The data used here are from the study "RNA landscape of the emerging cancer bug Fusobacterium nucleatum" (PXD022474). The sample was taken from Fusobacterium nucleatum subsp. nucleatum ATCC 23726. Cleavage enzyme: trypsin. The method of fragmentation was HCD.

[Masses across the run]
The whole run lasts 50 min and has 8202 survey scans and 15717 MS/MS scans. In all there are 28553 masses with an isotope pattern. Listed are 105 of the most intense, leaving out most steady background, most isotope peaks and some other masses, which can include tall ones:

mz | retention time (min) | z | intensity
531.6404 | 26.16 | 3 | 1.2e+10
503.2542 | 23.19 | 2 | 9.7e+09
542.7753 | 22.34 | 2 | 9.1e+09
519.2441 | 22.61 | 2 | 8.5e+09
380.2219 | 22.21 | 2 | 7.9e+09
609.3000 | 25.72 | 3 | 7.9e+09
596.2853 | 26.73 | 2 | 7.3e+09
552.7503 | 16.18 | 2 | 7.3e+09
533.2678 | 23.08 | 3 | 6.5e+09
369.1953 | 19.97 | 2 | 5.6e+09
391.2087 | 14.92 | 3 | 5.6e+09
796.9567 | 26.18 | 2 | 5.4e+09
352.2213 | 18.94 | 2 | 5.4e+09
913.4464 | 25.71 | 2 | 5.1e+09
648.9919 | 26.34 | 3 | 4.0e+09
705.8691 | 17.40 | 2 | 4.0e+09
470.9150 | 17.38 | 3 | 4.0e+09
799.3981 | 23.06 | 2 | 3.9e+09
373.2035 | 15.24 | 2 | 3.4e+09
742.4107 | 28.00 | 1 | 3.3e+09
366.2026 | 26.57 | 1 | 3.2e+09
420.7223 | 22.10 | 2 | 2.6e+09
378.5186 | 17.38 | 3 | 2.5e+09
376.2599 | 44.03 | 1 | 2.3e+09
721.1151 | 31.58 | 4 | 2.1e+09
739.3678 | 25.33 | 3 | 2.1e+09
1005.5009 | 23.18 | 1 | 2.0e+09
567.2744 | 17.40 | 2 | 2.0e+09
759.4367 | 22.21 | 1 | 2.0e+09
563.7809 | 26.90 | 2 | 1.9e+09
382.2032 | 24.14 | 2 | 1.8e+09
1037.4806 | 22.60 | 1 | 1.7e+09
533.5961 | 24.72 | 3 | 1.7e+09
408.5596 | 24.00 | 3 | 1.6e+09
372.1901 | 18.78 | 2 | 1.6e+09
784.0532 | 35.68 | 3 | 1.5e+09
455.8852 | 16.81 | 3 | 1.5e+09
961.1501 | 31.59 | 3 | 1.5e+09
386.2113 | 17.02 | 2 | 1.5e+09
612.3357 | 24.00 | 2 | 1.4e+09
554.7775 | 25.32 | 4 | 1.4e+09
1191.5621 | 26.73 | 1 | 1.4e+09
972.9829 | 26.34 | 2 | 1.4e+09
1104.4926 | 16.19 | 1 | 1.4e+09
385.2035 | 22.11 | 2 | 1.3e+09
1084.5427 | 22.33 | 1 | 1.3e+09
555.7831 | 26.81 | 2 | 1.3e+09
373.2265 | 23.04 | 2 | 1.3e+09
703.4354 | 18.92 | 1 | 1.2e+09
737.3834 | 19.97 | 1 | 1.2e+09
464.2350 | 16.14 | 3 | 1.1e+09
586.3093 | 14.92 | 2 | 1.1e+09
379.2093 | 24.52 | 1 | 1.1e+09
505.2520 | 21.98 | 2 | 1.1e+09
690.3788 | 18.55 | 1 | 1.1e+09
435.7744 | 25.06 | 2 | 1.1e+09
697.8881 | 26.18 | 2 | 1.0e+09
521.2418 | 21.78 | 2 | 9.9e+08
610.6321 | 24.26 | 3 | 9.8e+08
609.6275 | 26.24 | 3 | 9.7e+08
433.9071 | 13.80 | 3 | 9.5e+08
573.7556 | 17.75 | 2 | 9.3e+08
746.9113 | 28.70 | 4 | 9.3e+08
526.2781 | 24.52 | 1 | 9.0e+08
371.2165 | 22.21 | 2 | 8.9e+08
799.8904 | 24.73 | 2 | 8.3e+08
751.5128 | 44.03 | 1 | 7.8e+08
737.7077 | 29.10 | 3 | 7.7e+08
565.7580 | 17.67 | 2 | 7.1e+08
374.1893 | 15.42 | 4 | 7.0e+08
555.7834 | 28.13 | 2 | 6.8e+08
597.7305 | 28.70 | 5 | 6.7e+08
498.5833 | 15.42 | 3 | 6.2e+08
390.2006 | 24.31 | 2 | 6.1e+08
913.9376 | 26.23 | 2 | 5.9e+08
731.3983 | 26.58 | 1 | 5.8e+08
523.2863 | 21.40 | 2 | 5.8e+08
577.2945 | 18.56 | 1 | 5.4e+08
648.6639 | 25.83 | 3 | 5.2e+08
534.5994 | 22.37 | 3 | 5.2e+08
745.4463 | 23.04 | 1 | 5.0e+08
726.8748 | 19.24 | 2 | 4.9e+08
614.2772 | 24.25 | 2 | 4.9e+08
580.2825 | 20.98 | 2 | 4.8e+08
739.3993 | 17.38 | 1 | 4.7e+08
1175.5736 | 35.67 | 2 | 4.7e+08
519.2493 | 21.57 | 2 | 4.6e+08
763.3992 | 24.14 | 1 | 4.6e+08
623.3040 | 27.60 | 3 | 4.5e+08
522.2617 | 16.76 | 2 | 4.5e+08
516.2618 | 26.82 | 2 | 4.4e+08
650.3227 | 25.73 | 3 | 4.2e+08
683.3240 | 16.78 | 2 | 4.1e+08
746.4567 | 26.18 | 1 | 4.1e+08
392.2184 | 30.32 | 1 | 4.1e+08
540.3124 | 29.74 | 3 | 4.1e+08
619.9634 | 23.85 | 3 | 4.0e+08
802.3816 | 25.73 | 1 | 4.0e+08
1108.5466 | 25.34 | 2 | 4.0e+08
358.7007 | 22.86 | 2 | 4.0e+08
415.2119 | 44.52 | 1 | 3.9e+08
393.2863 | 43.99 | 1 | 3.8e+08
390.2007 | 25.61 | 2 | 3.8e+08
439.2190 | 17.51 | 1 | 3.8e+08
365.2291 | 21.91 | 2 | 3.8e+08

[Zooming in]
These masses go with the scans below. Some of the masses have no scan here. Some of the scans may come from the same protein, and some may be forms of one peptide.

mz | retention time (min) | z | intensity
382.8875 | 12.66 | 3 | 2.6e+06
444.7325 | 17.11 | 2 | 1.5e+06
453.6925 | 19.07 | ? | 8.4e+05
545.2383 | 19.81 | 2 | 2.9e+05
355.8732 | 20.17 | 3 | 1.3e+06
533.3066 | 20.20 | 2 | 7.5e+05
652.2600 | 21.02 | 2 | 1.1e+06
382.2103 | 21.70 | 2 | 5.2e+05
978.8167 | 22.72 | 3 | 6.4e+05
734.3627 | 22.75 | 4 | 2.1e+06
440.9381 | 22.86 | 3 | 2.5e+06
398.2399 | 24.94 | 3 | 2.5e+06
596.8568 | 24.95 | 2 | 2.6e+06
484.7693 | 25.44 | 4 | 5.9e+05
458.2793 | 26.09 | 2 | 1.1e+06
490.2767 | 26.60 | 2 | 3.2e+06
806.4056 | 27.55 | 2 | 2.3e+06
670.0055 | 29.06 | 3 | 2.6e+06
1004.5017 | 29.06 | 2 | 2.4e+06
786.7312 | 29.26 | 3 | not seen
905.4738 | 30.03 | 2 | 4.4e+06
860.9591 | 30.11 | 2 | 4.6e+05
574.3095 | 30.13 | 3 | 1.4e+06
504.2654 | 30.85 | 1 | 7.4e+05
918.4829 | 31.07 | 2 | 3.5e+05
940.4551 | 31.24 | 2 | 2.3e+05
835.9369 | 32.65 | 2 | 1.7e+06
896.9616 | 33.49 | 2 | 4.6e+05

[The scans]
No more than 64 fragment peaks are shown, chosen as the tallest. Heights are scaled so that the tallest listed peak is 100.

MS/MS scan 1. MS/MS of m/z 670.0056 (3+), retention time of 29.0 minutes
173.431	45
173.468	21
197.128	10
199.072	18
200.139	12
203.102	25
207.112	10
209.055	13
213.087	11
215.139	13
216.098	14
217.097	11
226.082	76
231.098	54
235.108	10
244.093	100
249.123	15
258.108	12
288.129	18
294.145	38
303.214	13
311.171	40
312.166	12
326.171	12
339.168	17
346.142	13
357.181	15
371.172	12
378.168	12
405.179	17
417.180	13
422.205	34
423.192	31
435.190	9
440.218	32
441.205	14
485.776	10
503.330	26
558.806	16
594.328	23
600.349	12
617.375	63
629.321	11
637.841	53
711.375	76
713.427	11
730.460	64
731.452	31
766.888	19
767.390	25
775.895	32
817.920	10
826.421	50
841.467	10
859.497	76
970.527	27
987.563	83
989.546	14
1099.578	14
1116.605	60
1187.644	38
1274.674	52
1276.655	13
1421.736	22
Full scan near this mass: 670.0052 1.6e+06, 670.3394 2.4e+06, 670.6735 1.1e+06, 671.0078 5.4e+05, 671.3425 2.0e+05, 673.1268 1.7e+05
Peak assignments: {"y2 +RK": 303.214, "y4 +SL": 503.330, "y5 +N": 617.375, "y6 +I": 730.460, "y7 +E": 859.497, "y8 +Q": 987.563, "y9 +E": 1116.605, "y9²⁺": 558.806, "y10 +A": 1187.644, "y10²⁺": 594.328, "y11 +S": 1274.674, "y11²⁺": 637.841, "y12 +F": 1421.736, "y12²⁺": 711.375, "y13²⁺ +E": 775.895, "y14²⁺ +T": 826.421, "b2 +EN": 244.093, "b3 +I": 357.181, "y3-NH3²⁺": 200.139, "y5-NH3": 600.349, "y6-NH3": 713.427, "y8-NH3": 970.527, "y8-NH3²⁺": 485.776, "y9-NH3": 1099.578, "y11-NH3²⁺": 629.321, "y13-H2O²⁺": 766.888, "y13-NH3²⁺": 767.390, "b2-H2O": 226.082, "b3-H2O": 339.168, "b4-H2O": 440.218, "b4-NH3": 441.205, "a2": 216.098, "internal IT-H2O": 197.128, "internal TE-CO": 203.102, "internal FS-CO": 207.112, "internal TE-H2O": 213.087, "internal IT": 215.139, "internal FS-H2O": 217.097, "internal TE": 231.098, "internal FS": 235.108, "internal EQ": 258.108, "internal TEF": 378.168, "internal EFSA": 435.190}
Top hit: ENITEFSAEQEINSLRK
Assignment confidence: almost certain, 99%
Protein: Creatinase (HMPREF0397_1178, D5RD93)

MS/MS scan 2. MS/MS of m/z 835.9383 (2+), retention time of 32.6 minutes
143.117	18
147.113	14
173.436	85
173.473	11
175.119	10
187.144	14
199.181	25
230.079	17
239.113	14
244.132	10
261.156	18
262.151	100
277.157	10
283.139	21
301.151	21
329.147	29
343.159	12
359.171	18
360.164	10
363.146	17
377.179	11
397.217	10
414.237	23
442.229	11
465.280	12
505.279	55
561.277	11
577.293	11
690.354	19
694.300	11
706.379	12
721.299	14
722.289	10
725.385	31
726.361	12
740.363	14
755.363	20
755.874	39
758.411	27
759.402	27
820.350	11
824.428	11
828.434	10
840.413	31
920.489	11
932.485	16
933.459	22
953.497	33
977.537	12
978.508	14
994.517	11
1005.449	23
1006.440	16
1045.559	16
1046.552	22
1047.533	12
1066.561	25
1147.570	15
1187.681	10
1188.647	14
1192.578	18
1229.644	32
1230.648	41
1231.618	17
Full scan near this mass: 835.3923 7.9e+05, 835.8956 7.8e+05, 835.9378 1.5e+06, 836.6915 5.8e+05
Peak assignments: {"y1 +K": 147.113, "y7": 725.385, "y8 +D": 840.413, "y9 +L": 953.497, "y10 +L": 1066.561, "y11 +Y": 1229.644, "b4": 343.159, "b5 +V": 442.229, "b12": 1147.570, "a2": 143.117, "a5": 414.237, "y11+i": 1230.648}
Top hit: IGDGVYLLDSGGTYLK
Assignment confidence: almost certain, 99%
Protein: Creatinase (HMPREF0397_1178, D5RD93)

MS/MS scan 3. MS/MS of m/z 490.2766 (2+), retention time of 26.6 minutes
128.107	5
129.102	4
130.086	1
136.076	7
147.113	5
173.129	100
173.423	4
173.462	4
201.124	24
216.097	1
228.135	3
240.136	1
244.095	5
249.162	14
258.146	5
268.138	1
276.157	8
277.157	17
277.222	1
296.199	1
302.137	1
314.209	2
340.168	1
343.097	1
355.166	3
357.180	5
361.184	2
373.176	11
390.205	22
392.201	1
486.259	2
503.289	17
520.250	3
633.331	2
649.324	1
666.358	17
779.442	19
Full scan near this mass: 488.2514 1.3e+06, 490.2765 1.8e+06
Peak assignments: {"y1 +K": 147.113, "y2 +E": 276.157, "y3 +N": 390.205, "y4 +I": 503.289, "y5 +Y": 666.358, "y6 +L": 779.442, "b2 +SI": 201.124, "b3 +L": 314.209, "y1-H2O": 129.102, "y1-NH3": 130.086, "y2-H2O": 258.146, "y3-NH3": 373.176, "y4-NH3": 486.259, "y5-NH3": 649.324, "b3-H2O": 296.199, "a2": 173.129, "internal IN": 228.135, "internal NE": 244.095, "internal LY-CO": 249.162, "internal LY": 277.157, "internal INE": 357.180, "Imm-Y": 136.076}
Top hit: SILYINEK
Assignment confidence: almost certain, 99%
Protein: Creatinase (HMPREF0397_1178, D5RD93)

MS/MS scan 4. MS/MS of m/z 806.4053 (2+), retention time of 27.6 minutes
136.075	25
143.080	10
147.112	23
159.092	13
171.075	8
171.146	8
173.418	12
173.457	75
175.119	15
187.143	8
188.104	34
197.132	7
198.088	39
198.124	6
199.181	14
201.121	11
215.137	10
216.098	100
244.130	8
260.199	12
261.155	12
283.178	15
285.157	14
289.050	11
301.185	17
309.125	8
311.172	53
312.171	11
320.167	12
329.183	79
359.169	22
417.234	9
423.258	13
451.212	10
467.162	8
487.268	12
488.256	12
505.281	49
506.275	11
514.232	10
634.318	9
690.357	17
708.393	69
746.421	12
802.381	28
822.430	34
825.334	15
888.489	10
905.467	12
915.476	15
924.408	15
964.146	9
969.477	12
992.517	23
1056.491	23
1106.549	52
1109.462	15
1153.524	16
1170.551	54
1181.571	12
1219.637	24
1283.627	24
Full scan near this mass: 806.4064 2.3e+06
Peak assignments: {"y1 +K": 147.112, "y2 +L": 260.199, "y3 +Y": 423.258, "y6 +PST": 708.393, "y7 +N": 822.430, "y8 +M(+15.99)": 969.477, "y9 +S": 1056.491, "y10 +N": 1170.551, "y11 +I": 1283.627, "b2 +NT": 216.098, "b3 +L": 329.183, "y8-CH4SO": 905.467, "y10-CH4SO": 1106.549, "y10-NH3": 1153.524, "y11-CH4SO": 1219.637, "y12-NH3²⁺": 690.357, "b2-H2O": 198.088, "b3-H2O": 311.172, "a2": 188.104, "a3": 301.185, "internal TL-CO": 187.143, "internal TL": 215.137, "Imm-Y": 136.075}
Top hit: NTLINSM(+15.99)NPSTYLK
Assignment confidence: almost certain, 99%
Protein: Creatinase (HMPREF0397_1178, D5RD93)

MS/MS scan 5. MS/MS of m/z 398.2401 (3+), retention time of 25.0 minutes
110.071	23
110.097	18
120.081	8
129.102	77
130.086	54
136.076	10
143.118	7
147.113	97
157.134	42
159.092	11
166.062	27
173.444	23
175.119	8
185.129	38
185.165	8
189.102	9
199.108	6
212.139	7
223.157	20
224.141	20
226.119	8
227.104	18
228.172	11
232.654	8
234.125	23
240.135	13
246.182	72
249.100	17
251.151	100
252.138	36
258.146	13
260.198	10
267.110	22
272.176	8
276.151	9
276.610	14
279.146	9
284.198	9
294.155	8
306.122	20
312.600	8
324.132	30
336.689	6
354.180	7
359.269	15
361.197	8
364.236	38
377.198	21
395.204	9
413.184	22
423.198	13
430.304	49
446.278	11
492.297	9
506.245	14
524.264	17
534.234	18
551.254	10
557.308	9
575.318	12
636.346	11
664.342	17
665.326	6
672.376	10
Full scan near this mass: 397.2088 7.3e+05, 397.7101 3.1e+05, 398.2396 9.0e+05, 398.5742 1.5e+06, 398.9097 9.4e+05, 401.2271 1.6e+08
Peak assignments: {"y1 +K": 147.113, "y2 +V": 246.182, "y3 +I": 359.269, "y4 +A": 430.304, "b2 +IH": 251.151, "b3 +I": 364.236, "b4 +Q": 492.297, "b6 +DG": 664.342, "y1-H2O": 129.102, "y1-NH3": 130.086, "y2-H2O": 228.172, "a2": 223.157, "a6": 636.346, "internal VAI": 284.198, "Imm-H": 110.071}
Top hit: IHIQDGVAIVK
Assignment confidence: almost certain, 99%
Protein: Creatinase (HMPREF0397_1178, D5RD93)

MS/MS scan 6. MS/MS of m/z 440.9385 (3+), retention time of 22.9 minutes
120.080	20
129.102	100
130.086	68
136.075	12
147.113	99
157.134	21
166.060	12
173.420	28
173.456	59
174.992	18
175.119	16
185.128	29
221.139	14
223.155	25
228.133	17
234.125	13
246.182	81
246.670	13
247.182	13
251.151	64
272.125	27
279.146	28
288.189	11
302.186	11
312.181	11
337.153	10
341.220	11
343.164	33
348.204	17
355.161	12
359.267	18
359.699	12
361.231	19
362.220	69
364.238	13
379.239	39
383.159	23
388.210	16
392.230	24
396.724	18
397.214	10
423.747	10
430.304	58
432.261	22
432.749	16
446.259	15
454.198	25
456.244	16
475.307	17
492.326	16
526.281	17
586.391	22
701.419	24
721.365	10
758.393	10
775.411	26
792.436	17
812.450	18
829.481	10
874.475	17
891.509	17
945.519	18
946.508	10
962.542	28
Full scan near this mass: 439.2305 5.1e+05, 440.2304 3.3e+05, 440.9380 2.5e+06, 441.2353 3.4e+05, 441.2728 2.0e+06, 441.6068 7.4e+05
Relative to scan 5, this peptide measures about 128.10 Da heavier. The peaks in common include that scan's y1, y2, y3 and y4. Moved by the same mass: that scan's b2 to 379.239 (b3 here), b3 to 492.326 (b4 here), b6 to 792.436 (b7 here).
Peak assignments: {"y1 +K": 147.113, "y2 +V": 246.182, "y3 +I": 359.267, "y4 +A": 430.304, "y6 +GV": 586.391, "y7 +D": 701.419, "y8 +Q": 829.481, "b3 +KIH": 379.239, "b4 +I": 492.326, "b4²⁺": 246.670, "b7 +QDG": 792.436, "b7²⁺": 396.724, "b8 +V": 891.509, "b8²⁺": 446.259, "b9 +A": 962.542, "y1-H2O": 129.102, "y1-NH3": 130.086, "y8-NH3": 812.450, "b3-H2O": 361.231, "b3-NH3": 362.220, "b4-NH3": 475.307, "b5-NH3²⁺": 302.186, "b6-NH3²⁺": 359.699, "b7-NH3": 775.411, "b7-NH3²⁺": 388.210, "b8-NH3": 874.475, "b9-NH3": 945.519, "internal AI-CO": 157.134, "internal AI": 185.128, "internal IH-CO": 223.155, "internal GVA": 228.133, "internal IH": 251.151, "internal DGV": 272.125, "internal GVAI": 341.220, "internal DGVA": 343.164, "internal IHI": 364.238}
Top hit: KIHIQDGVAIVK
Assignment confidence: almost certain, 99%
Protein: Creatinase (HMPREF0397_1178, D5RD93)

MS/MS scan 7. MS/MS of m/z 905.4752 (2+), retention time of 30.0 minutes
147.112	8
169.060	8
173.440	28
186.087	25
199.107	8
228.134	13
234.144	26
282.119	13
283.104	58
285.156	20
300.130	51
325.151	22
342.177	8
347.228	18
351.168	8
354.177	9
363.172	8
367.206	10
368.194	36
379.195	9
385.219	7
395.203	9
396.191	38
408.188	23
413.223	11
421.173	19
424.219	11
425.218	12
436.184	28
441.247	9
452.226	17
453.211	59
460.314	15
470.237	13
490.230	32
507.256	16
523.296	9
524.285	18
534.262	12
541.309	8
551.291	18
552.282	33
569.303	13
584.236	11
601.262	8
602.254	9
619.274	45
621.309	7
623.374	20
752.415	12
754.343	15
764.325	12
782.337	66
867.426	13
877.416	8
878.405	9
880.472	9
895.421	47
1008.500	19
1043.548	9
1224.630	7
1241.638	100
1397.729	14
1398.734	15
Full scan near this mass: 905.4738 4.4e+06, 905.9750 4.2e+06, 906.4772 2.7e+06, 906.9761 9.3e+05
Peak assignments: {"y1 +K": 147.112, "y2 +S": 234.144, "y3 +I": 347.228, "y4 +I": 460.314, "y5 +Y": 623.374, "y6 +E": 752.415, "y7 +Q": 880.472, "y8 +Y": 1043.548, "y10 +PT": 1241.638, "y12 +GV": 1397.729, "b2 +QG": 186.087, "b3 +N": 300.130, "b5 +LG": 470.237, "b6 +V": 569.303, "b2-NH3": 169.060, "b3-H2O": 282.119, "b3-NH3": 283.104, "b4-H2O": 395.203, "b4-NH3": 396.191, "b5-H2O": 452.226, "b5-NH3": 453.211, "b6-H2O": 551.291, "b6-NH3": 552.282, "a6": 541.309, "internal PT": 199.107, "internal NL": 228.134, "internal GNL": 285.156, "internal GNLG": 342.177, "internal YQE": 421.173, "internal PTYQ": 490.230, "internal YQEY": 584.236, "internal PTYQE": 619.274, "internal PTYQEY": 782.337, "y12+i": 1398.734}
Top hit: QGNLGVPTYQEYIISK
Assignment confidence: almost certain, 99%
Protein: Creatinase (HMPREF0397_1178, D5RD93)

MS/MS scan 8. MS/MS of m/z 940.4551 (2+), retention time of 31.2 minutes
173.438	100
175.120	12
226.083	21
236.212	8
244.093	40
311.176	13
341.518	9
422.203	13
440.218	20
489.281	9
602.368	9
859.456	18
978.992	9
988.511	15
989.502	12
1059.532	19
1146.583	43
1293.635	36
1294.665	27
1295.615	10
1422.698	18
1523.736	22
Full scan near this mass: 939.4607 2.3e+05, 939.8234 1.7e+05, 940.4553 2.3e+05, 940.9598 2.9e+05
Relative to scan 1, this peptide measures about 128.10 Da lighter. Shared peaks include that scan's b2. Shifted by that mass: that scan's y2 to 175.120 (y1 here), y5 to 489.281 (y4 here), y6 to 602.368 (y5 here), y8 to 859.456 (y7 here), y9 to 988.511 (y8 here).
Peak assignments: {"y1 +R": 175.120, "y4 +NSL": 489.281, "y5 +I": 602.368, "y7 +QE": 859.456, "y8 +E": 988.511, "y9 +A": 1059.532, "y10 +S": 1146.583, "y11 +F": 1293.635, "y12 +E": 1422.698, "y13 +T": 1523.736, "b2 +EN": 244.093, "b2-H2O": 226.083, "b4-H2O": 440.218}
Top hit: ENITEFSAEQEINSLR
Assignment confidence: almost certain, 99%
Protein: Creatinase (HMPREF0397_1178, D5RD93)

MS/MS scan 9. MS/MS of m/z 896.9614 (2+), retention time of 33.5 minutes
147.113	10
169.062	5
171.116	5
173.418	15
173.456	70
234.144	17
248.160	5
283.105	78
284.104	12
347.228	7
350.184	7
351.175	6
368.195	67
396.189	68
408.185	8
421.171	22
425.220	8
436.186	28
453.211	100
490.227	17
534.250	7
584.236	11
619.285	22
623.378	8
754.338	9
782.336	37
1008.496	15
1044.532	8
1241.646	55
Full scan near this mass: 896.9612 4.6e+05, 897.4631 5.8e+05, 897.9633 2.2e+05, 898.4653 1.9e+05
Compared with scan 7, this peptide measures about 17.03 Da lighter. The peaks in common include that scan's y1, y2, y3, y5 and y10. Moved by the same mass: that scan's b2 to 169.062, b3 to 283.105, b5 to 453.211.
Peak assignments: {"y1 +K": 147.113, "y2 +S": 234.144, "y3 +I": 347.228, "y5 +YI": 623.378, "y10": 1241.646, "b2 +(-17.03)-QG": 169.062, "b3 +N": 283.105, "b4 +L": 396.189, "b5 +G": 453.211, "b5-NH3": 436.186, "a4": 368.195, "internal YQE": 421.171, "internal YQEY": 584.236, "internal PTYQEY": 782.336}
Top hit: (-17.03)-QGNLGVPTYQEYIISK
Assignment confidence: almost certain, 99%
Protein: Creatinase (HMPREF0397_1178, D5RD93)

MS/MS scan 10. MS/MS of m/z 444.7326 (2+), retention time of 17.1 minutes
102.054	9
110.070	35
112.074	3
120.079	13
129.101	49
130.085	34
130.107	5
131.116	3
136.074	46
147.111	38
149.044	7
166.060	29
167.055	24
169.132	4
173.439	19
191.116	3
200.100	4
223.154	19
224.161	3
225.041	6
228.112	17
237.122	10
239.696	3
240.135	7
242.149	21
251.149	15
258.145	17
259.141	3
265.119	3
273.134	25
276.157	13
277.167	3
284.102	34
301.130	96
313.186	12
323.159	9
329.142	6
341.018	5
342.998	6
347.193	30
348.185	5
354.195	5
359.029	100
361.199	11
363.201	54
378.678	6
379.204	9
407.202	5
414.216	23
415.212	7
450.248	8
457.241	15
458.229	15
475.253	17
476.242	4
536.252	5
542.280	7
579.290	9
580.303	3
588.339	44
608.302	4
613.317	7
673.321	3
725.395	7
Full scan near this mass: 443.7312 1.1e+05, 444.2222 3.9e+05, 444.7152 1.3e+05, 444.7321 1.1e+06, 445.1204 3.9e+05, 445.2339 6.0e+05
Peak assignments: {"y1 +K": 147.111, "y2 +E": 276.157, "y3 +A": 347.193, "y4 +Q": 475.253, "y5 +I": 588.339, "y6 +H": 725.395, "y6²⁺": 363.201, "b2 +YH": 301.130, "b3 +I": 414.216, "b4 +Q": 542.280, "b5 +A": 613.317, "y1-NH3": 130.085, "y2-H2O": 258.145, "y4-H2O": 457.241, "y4-NH3": 458.229, "y6-H2O²⁺": 354.195, "a2": 273.134, "internal HI-CO": 223.154, "internal IQ": 242.149, "internal HI": 251.149, "internal IQA": 313.186, "internal HIQA": 450.248, "Imm-H": 110.070, "Imm-Y": 136.074}
Top hit: YHIQAEK
Assignment confidence: almost certain, 99%
Protein: Creatinase (HMPREF0397_1178, D5RD93)

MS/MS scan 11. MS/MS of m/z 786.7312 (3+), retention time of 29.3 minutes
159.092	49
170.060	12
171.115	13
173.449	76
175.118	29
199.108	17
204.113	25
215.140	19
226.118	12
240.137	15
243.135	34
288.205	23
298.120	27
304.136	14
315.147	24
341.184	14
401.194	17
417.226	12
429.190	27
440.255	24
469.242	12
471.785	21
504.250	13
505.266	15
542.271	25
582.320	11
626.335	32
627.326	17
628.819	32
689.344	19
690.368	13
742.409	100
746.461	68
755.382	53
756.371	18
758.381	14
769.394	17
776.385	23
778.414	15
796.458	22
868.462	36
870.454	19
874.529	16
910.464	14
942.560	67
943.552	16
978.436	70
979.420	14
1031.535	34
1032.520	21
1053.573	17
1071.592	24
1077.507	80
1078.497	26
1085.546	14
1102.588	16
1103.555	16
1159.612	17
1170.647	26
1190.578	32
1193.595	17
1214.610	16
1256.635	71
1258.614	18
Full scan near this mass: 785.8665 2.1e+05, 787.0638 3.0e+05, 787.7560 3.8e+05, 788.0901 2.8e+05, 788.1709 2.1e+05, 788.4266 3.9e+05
Peak assignments: {"y1 +R": 175.118, "y2 +I": 288.205, "y6": 626.335, "y7 +E": 755.382, "y8 +I": 868.462, "y9 +Y": 1031.535, "y12²⁺ +PGA": 628.819, "b2 +LE": 243.135, "b12": 1256.635, "y10-NH3": 1085.546, "a2": 215.140, "internal PGA": 226.118, "internal VGM(+15.99)": 304.136}
Top hit: LEVGM(+15.99)IVTNEPGAYIEGSHGIR
Assignment confidence: highly likely, 90%
Protein: Creatinase (HMPREF0397_1178, D5RD93)

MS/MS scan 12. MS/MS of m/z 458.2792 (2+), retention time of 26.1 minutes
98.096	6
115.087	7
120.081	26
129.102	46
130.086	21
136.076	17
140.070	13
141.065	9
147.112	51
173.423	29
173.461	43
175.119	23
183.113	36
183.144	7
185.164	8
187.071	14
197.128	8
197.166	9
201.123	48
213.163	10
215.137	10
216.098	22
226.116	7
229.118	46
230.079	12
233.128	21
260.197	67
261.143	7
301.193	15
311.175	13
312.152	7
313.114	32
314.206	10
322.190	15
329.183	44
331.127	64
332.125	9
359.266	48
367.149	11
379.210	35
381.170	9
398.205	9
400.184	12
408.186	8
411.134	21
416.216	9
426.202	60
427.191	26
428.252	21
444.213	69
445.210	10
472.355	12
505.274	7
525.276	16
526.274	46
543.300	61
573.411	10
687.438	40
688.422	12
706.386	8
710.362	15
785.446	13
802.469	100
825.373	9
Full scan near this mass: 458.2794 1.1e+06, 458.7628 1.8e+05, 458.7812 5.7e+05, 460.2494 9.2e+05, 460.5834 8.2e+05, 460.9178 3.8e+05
Peak assignments: {"y1 +K": 147.112, "y2 +L": 260.197, "y3 +V": 359.266, "y4 +L": 472.355, "y6 +NT": 687.438, "y7 +D": 802.469, "b2 +ID": 229.118, "b4 +NT": 444.213, "y1-H2O": 129.102, "y1-NH3": 130.086, "y7-NH3": 785.446, "b4-H2O": 426.202, "a2": 201.123, "a4": 416.216, "internal DNT-H2O": 313.114, "internal TLV": 314.206, "internal NTL": 329.183, "internal DNT": 331.127, "internal NTLV": 428.252}
Top hit: IDNTLVLK
Assignment confidence: almost certain, 99%
Protein: Creatinase (HMPREF0397_1178, D5RD93)

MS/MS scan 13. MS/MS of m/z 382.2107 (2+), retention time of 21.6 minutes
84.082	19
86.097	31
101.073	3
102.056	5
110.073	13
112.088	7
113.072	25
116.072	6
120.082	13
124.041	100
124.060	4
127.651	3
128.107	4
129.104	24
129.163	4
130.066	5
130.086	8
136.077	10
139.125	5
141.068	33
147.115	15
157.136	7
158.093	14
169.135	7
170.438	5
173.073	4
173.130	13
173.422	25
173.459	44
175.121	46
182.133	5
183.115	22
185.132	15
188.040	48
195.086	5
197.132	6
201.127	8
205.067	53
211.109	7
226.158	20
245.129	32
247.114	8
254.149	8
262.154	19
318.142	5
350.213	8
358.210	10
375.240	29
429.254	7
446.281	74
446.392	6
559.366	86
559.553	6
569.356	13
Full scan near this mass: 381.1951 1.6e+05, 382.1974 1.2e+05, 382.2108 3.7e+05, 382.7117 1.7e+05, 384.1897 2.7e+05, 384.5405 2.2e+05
Peak assignments: {"y1 +R": 175.121, "y2 +S": 262.154, "y3 +L": 375.240, "y4 +A": 446.281, "y5 +L": 559.366, "b2 +GM(+15.99)": 205.067, "y1-NH3": 158.093, "y2-NH3": 245.129, "y3-NH3": 358.210, "y4-NH3": 429.254, "b2-CH4SO": 141.068, "prec-CH4SO²⁺": 350.213, "Imm-L/I": 86.097, "Imm-R-NH3": 112.088}
Top hit: GM(+15.99)LALSR
Assignment confidence: almost certain, 99%
Protein: Creatinase (HMPREF0397_1178, D5RD93)

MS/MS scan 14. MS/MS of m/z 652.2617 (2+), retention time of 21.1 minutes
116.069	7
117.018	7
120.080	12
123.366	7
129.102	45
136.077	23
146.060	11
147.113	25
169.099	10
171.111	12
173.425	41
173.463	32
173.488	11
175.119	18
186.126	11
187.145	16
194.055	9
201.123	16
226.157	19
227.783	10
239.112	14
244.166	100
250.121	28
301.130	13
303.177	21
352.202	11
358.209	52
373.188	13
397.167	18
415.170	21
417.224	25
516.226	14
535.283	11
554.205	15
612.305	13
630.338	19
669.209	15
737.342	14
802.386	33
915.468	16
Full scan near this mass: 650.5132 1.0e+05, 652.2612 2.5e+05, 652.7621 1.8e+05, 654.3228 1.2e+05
Peak assignments: no ion series assigned
Top hit: unidentified

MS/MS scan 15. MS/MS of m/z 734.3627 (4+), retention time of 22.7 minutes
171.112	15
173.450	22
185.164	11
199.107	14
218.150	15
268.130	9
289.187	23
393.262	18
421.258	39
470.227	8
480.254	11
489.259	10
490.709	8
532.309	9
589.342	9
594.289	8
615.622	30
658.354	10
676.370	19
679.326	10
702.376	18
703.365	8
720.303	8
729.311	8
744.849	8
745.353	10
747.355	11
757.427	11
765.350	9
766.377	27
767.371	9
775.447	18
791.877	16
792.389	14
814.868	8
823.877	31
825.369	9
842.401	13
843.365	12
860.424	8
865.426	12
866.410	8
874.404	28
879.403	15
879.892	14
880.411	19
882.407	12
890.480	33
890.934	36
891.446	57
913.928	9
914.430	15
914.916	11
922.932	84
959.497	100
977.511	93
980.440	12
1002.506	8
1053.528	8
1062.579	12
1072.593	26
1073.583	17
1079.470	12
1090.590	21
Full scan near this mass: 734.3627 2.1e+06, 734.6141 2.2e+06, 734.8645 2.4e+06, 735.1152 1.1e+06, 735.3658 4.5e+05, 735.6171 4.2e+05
Peak assignments: {"y2 +AK": 218.150, "y3 +A": 289.187, "y6 +GSV": 532.309, "y8 +SM(+15.99)": 766.377, "y10 +HV": 1002.506, "y14²⁺": 744.849, "y16²⁺ +SA": 823.877, "y17²⁺ +T": 874.404, "y18²⁺ +P": 922.932, "y18³⁺": 615.622, "b4": 421.258, "b6 +PA": 589.342, "b7 +S": 676.370, "b8 +V": 775.447, "b9 +D": 890.480, "b10 +S": 977.511, "b10²⁺": 489.259, "b11 +I": 1090.590, "y8-CH4SO": 702.376, "y11-CH4SO": 1053.528, "y16-CH4SO²⁺": 791.877, "y16-H2O²⁺": 814.868, "y17-CH4SO²⁺": 842.401, "y18-CH4SO²⁺": 890.934, "y18-H2O²⁺": 913.928, "y18-NH3²⁺": 914.430, "b8-H2O": 757.427, "b10-H2O": 959.497, "b10-H2O²⁺": 480.254, "b11-H2O": 1072.593, "a2": 185.164, "a4": 393.262, "internal VA": 171.112, "internal PT": 199.107, "internal PASVD": 470.227, "y14²⁺+i": 745.353}
Top hit: VLAHPASVDSIPTSANQEDHVSM(+15.99)GSVAAK
Assignment confidence: almost certain, 99%
Protein: Histidine ammonia-lyase 1 (hutH1, Q8RFC2)

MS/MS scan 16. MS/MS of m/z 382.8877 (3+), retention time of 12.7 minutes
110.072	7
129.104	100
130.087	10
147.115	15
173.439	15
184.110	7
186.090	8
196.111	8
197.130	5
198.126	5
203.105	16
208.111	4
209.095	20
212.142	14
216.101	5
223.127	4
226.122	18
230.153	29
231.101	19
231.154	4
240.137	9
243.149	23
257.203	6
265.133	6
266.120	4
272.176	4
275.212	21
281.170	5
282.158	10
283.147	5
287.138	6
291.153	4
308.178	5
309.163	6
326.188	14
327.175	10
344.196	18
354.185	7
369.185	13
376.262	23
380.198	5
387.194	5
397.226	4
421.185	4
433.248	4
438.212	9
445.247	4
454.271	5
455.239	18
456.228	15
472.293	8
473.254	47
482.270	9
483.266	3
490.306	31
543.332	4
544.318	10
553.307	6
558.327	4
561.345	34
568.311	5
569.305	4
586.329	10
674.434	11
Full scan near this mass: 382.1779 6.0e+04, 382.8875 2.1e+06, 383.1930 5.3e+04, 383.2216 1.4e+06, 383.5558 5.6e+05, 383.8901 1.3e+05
Peak assignments: {"y1 +K": 147.115, "y2 +K": 275.212, "y3 +T": 376.262, "y4 +N": 490.306, "y5 +A": 561.345, "y6 +I": 674.434, "b2 +NK": 243.149, "b3 +T": 344.196, "b5 +EI": 586.329, "y1-H2O": 129.104, "y1-NH3": 130.087, "y2-H2O": 257.203, "y4-H2O": 472.293, "y5-H2O": 543.332, "y5-NH3": 544.318, "b2-NH3": 226.122, "b3-H2O": 326.188, "b3-NH3": 327.175, "b5-H2O": 568.311, "b5-NH3": 569.305, "internal ANT": 287.138}
Top hit: NKTEIANTKK
Assignment confidence: almost certain, 99%
Protein: Creatinase (HMPREF0397_1178, D5RD93)

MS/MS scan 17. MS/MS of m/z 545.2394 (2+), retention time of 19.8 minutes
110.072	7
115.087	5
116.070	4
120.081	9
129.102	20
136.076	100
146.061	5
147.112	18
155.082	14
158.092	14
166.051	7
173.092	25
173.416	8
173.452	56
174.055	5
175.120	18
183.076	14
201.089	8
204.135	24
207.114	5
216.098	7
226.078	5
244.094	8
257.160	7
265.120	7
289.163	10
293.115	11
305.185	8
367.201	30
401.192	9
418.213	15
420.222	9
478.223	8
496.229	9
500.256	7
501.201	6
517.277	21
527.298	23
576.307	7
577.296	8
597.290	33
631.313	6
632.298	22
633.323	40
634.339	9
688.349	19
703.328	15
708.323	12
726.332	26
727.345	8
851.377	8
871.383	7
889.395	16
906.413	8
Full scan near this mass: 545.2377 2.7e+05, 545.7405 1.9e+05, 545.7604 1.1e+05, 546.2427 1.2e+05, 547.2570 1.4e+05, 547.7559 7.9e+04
Peak assignments: {"y1 +K": 147.112, "y2 +G": 204.135, "y3 +Y": 367.201, "y5 +TE": 597.290, "y6 +E": 726.332, "y7 +Y": 889.395, "b2 +EA": 201.089, "y1-H2O": 129.102, "y6-H2O": 708.323, "y7-H2O": 871.383, "b2-H2O": 183.076, "a2": 173.092, "Imm-Y": 136.076}
Top hit: EAYETEYGK
Assignment confidence: almost certain, 99%
Protein: Creatinase (HMPREF0397_1178, D5RD93)

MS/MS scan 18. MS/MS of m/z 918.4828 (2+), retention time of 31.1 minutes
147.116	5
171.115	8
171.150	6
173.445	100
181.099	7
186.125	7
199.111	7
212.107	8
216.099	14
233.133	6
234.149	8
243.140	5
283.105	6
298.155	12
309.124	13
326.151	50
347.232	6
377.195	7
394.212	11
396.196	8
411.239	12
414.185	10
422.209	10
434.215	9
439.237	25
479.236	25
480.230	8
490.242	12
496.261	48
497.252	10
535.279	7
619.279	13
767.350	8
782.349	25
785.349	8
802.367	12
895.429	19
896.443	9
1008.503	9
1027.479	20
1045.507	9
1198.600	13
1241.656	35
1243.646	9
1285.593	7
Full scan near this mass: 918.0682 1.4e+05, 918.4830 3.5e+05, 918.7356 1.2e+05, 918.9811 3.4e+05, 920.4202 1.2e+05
Peak assignments: {"y1 +K": 147.116, "y2 +S": 234.149, "y3 +I": 347.232, "y10": 1241.656, "b2 +(+26.02)-QG": 212.107, "b3 +N": 326.151, "b4 +L": 439.237, "b5 +G": 496.261, "b3-NH3": 309.124, "b4-NH3": 422.209, "b5-NH3": 479.236, "a3": 298.155, "a4": 411.239, "internal PTYQE": 619.279, "internal PTYQEY": 782.349}
Top hit: (+26.02)-QGNLGVPTYQEYIISK
Assignment confidence: about even, 40%
Also possible: something unlisted [about even, 60%]
Protein: Creatinase (HMPREF0397_1178, D5RD93), if the peptide is right

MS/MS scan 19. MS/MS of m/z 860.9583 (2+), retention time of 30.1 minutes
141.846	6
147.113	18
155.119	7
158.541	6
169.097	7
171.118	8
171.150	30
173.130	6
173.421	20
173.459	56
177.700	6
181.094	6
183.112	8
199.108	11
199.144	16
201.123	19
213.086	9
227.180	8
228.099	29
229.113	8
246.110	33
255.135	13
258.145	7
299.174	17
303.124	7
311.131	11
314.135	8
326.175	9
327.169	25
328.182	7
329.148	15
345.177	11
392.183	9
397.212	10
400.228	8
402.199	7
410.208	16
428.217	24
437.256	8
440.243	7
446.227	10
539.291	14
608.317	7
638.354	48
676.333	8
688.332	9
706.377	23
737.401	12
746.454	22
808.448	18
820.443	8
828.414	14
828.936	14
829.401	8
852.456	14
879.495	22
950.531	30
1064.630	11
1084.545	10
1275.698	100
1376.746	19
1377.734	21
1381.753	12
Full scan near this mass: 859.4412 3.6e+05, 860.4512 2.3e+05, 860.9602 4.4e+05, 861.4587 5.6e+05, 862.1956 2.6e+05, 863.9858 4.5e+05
Peak assignments: {"y1 +K": 147.113, "y5": 638.354, "y7 +AV": 808.448, "y8 +A": 879.495, "y9 +A": 950.531, "y12 +PDI": 1275.698, "y13 +T": 1376.746, "b3 +SGT": 246.110, "b4 +V": 345.177, "b5 +T": 446.227, "b3-H2O": 228.099, "b4-H2O": 327.169, "b5-H2O": 428.217, "prec-NH3²⁺": 852.456, "internal TV-CO": 173.130, "internal TV-H2O": 183.112, "internal TP": 199.108, "internal TV": 201.123, "internal PD": 213.086, "internal GTV": 258.145, "internal TPD": 314.135, "internal PDIA": 397.212}
Top hit: SGTVTPDIAAAVSEFKK
Assignment confidence: almost certain, 99%
Protein: Large ribosomal subunit protein uL1 (rplA, Q8RHI3)

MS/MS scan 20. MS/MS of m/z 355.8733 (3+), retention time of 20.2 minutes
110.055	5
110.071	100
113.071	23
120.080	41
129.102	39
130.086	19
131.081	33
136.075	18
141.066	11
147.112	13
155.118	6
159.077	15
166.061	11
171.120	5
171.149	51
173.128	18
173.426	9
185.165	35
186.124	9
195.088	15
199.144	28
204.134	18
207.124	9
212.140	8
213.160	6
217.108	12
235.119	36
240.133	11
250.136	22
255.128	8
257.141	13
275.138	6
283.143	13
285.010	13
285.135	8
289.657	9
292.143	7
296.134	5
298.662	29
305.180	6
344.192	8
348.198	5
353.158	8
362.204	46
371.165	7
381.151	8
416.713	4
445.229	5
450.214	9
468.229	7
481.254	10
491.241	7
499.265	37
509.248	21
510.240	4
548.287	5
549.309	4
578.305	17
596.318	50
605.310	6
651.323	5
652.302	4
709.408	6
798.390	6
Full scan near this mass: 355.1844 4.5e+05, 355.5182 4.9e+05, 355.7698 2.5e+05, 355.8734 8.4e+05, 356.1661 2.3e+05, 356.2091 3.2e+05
Peak assignments: {"y1 +K": 147.112, "y2 +G": 204.134, "y3 +T": 305.180, "y4 +G": 362.204, "y5 +H": 499.265, "y5²⁺": 250.136, "y6 +P": 596.318, "y6²⁺": 298.662, "y7 +L": 709.408, "b2 +GT": 159.077, "y1-H2O": 129.102, "y1-NH3": 130.086, "y2-H2O": 186.124, "y4-H2O": 344.192, "y5-H2O": 481.254, "y6-H2O": 578.305, "y6-H2O²⁺": 289.657, "b2-H2O": 141.066, "b3-H2O": 240.133, "a2": 131.081, "internal VV-CO": 171.149, "internal VL-CO": 185.165, "internal HG": 195.088, "internal VV": 199.144, "internal PH-CO": 207.124, "internal VL": 213.160, "internal PH": 235.119, "internal PHG": 292.143, "internal HGT": 296.134, "internal HGTG": 353.158, "internal PHGTG": 450.214, "Imm-H": 110.071}
Top hit: GTVVLPHGTGK
Assignment confidence: almost certain, 99%
Protein: Large ribosomal subunit protein uL1 (rplA, Q8RHI3)

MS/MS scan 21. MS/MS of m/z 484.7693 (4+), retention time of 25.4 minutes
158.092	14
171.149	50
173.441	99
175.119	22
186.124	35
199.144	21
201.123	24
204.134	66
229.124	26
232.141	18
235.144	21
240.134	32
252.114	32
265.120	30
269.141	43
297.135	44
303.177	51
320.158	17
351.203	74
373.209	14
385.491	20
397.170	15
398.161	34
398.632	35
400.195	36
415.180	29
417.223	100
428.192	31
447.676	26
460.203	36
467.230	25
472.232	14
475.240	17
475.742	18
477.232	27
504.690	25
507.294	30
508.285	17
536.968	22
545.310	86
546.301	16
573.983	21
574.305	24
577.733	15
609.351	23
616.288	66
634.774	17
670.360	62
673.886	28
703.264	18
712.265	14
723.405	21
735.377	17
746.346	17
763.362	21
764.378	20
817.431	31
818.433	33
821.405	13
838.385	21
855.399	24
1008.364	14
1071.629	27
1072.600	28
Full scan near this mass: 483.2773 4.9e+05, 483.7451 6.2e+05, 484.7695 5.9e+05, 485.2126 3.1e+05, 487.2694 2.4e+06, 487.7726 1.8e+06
Peak assignments: no ion series assigned
Top hit: unassigned

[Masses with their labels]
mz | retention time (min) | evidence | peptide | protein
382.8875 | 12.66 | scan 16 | NKTEIANTKK | Creatinase (D5RD93)
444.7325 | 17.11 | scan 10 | YHIQAEK | Creatinase (D5RD93)
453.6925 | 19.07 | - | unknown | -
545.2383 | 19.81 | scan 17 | EAYETEYGK | Creatinase (D5RD93)
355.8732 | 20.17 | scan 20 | GTVVLPHGTGK | rplA
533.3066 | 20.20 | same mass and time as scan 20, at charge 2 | GTVVLPHGTGK | rplA
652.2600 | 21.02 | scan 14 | unknown | -
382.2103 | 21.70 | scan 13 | GM(+15.99)LALSR | Creatinase (D5RD93)
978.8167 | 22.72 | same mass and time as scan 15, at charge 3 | VLAHPASVDSIPTSANQEDHVSM(+15.99)GSVAAK | hutH1
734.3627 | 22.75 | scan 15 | VLAHPASVDSIPTSANQEDHVSM(+15.99)GSVAAK | hutH1
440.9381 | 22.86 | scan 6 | KIHIQDGVAIVK | Creatinase (D5RD93)
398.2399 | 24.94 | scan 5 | IHIQDGVAIVK | Creatinase (D5RD93)
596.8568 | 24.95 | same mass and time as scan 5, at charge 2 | IHIQDGVAIVK | Creatinase (D5RD93)
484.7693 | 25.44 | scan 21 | unknown | -
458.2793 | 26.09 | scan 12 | IDNTLVLK | Creatinase (D5RD93)
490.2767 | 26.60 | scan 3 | SILYINEK | Creatinase (D5RD93)
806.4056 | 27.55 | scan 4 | NTLINSM(+15.99)NPSTYLK | Creatinase (D5RD93)
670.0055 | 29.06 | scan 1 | ENITEFSAEQEINSLRK | Creatinase (D5RD93)
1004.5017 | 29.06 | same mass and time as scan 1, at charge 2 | ENITEFSAEQEINSLRK | Creatinase (D5RD93)
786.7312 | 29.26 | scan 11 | LEVGM(+15.99)IVTNEPGAYIEGSHGIR | Creatinase (D5RD93)
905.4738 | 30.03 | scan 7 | QGNLGVPTYQEYIISK | Creatinase (D5RD93)
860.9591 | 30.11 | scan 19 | SGTVTPDIAAAVSEFKK | rplA
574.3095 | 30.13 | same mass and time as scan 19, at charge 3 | SGTVTPDIAAAVSEFKK | rplA
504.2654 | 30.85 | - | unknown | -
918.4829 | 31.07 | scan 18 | (+26.02)-QGNLGVPTYQEYIISK (only a guess) | Creatinase (D5RD93), if the peptide is right
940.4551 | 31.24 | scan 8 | ENITEFSAEQEINSLR | Creatinase (D5RD93)
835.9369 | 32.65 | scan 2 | IGDGVYLLDSGGTYLK | Creatinase (D5RD93)
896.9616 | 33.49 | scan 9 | (-17.03)-QGNLGVPTYQEYIISK | Creatinase (D5RD93)

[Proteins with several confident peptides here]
- Scans 1, 2, 3, 4, 5, 6, 7, 8, 9, 10, 11, 12, 13, 16 and 17: 14 peptides of Creatinase (HMPREF0397_1178, D5RD93). These scans cover residues 70-76, 88-103, 221-228, 280-293, 297-317, 329-345, 380-395, 415-429, 486-507 and 516-524 of its 584 residues. Scan 18 may belong here too.
- Scans 19 and 20: 2 peptides of Large ribosomal subunit protein uL1 (rplA, Q8RHI3). These scans cover residues 62-72 and 143-159 of its 235 residues.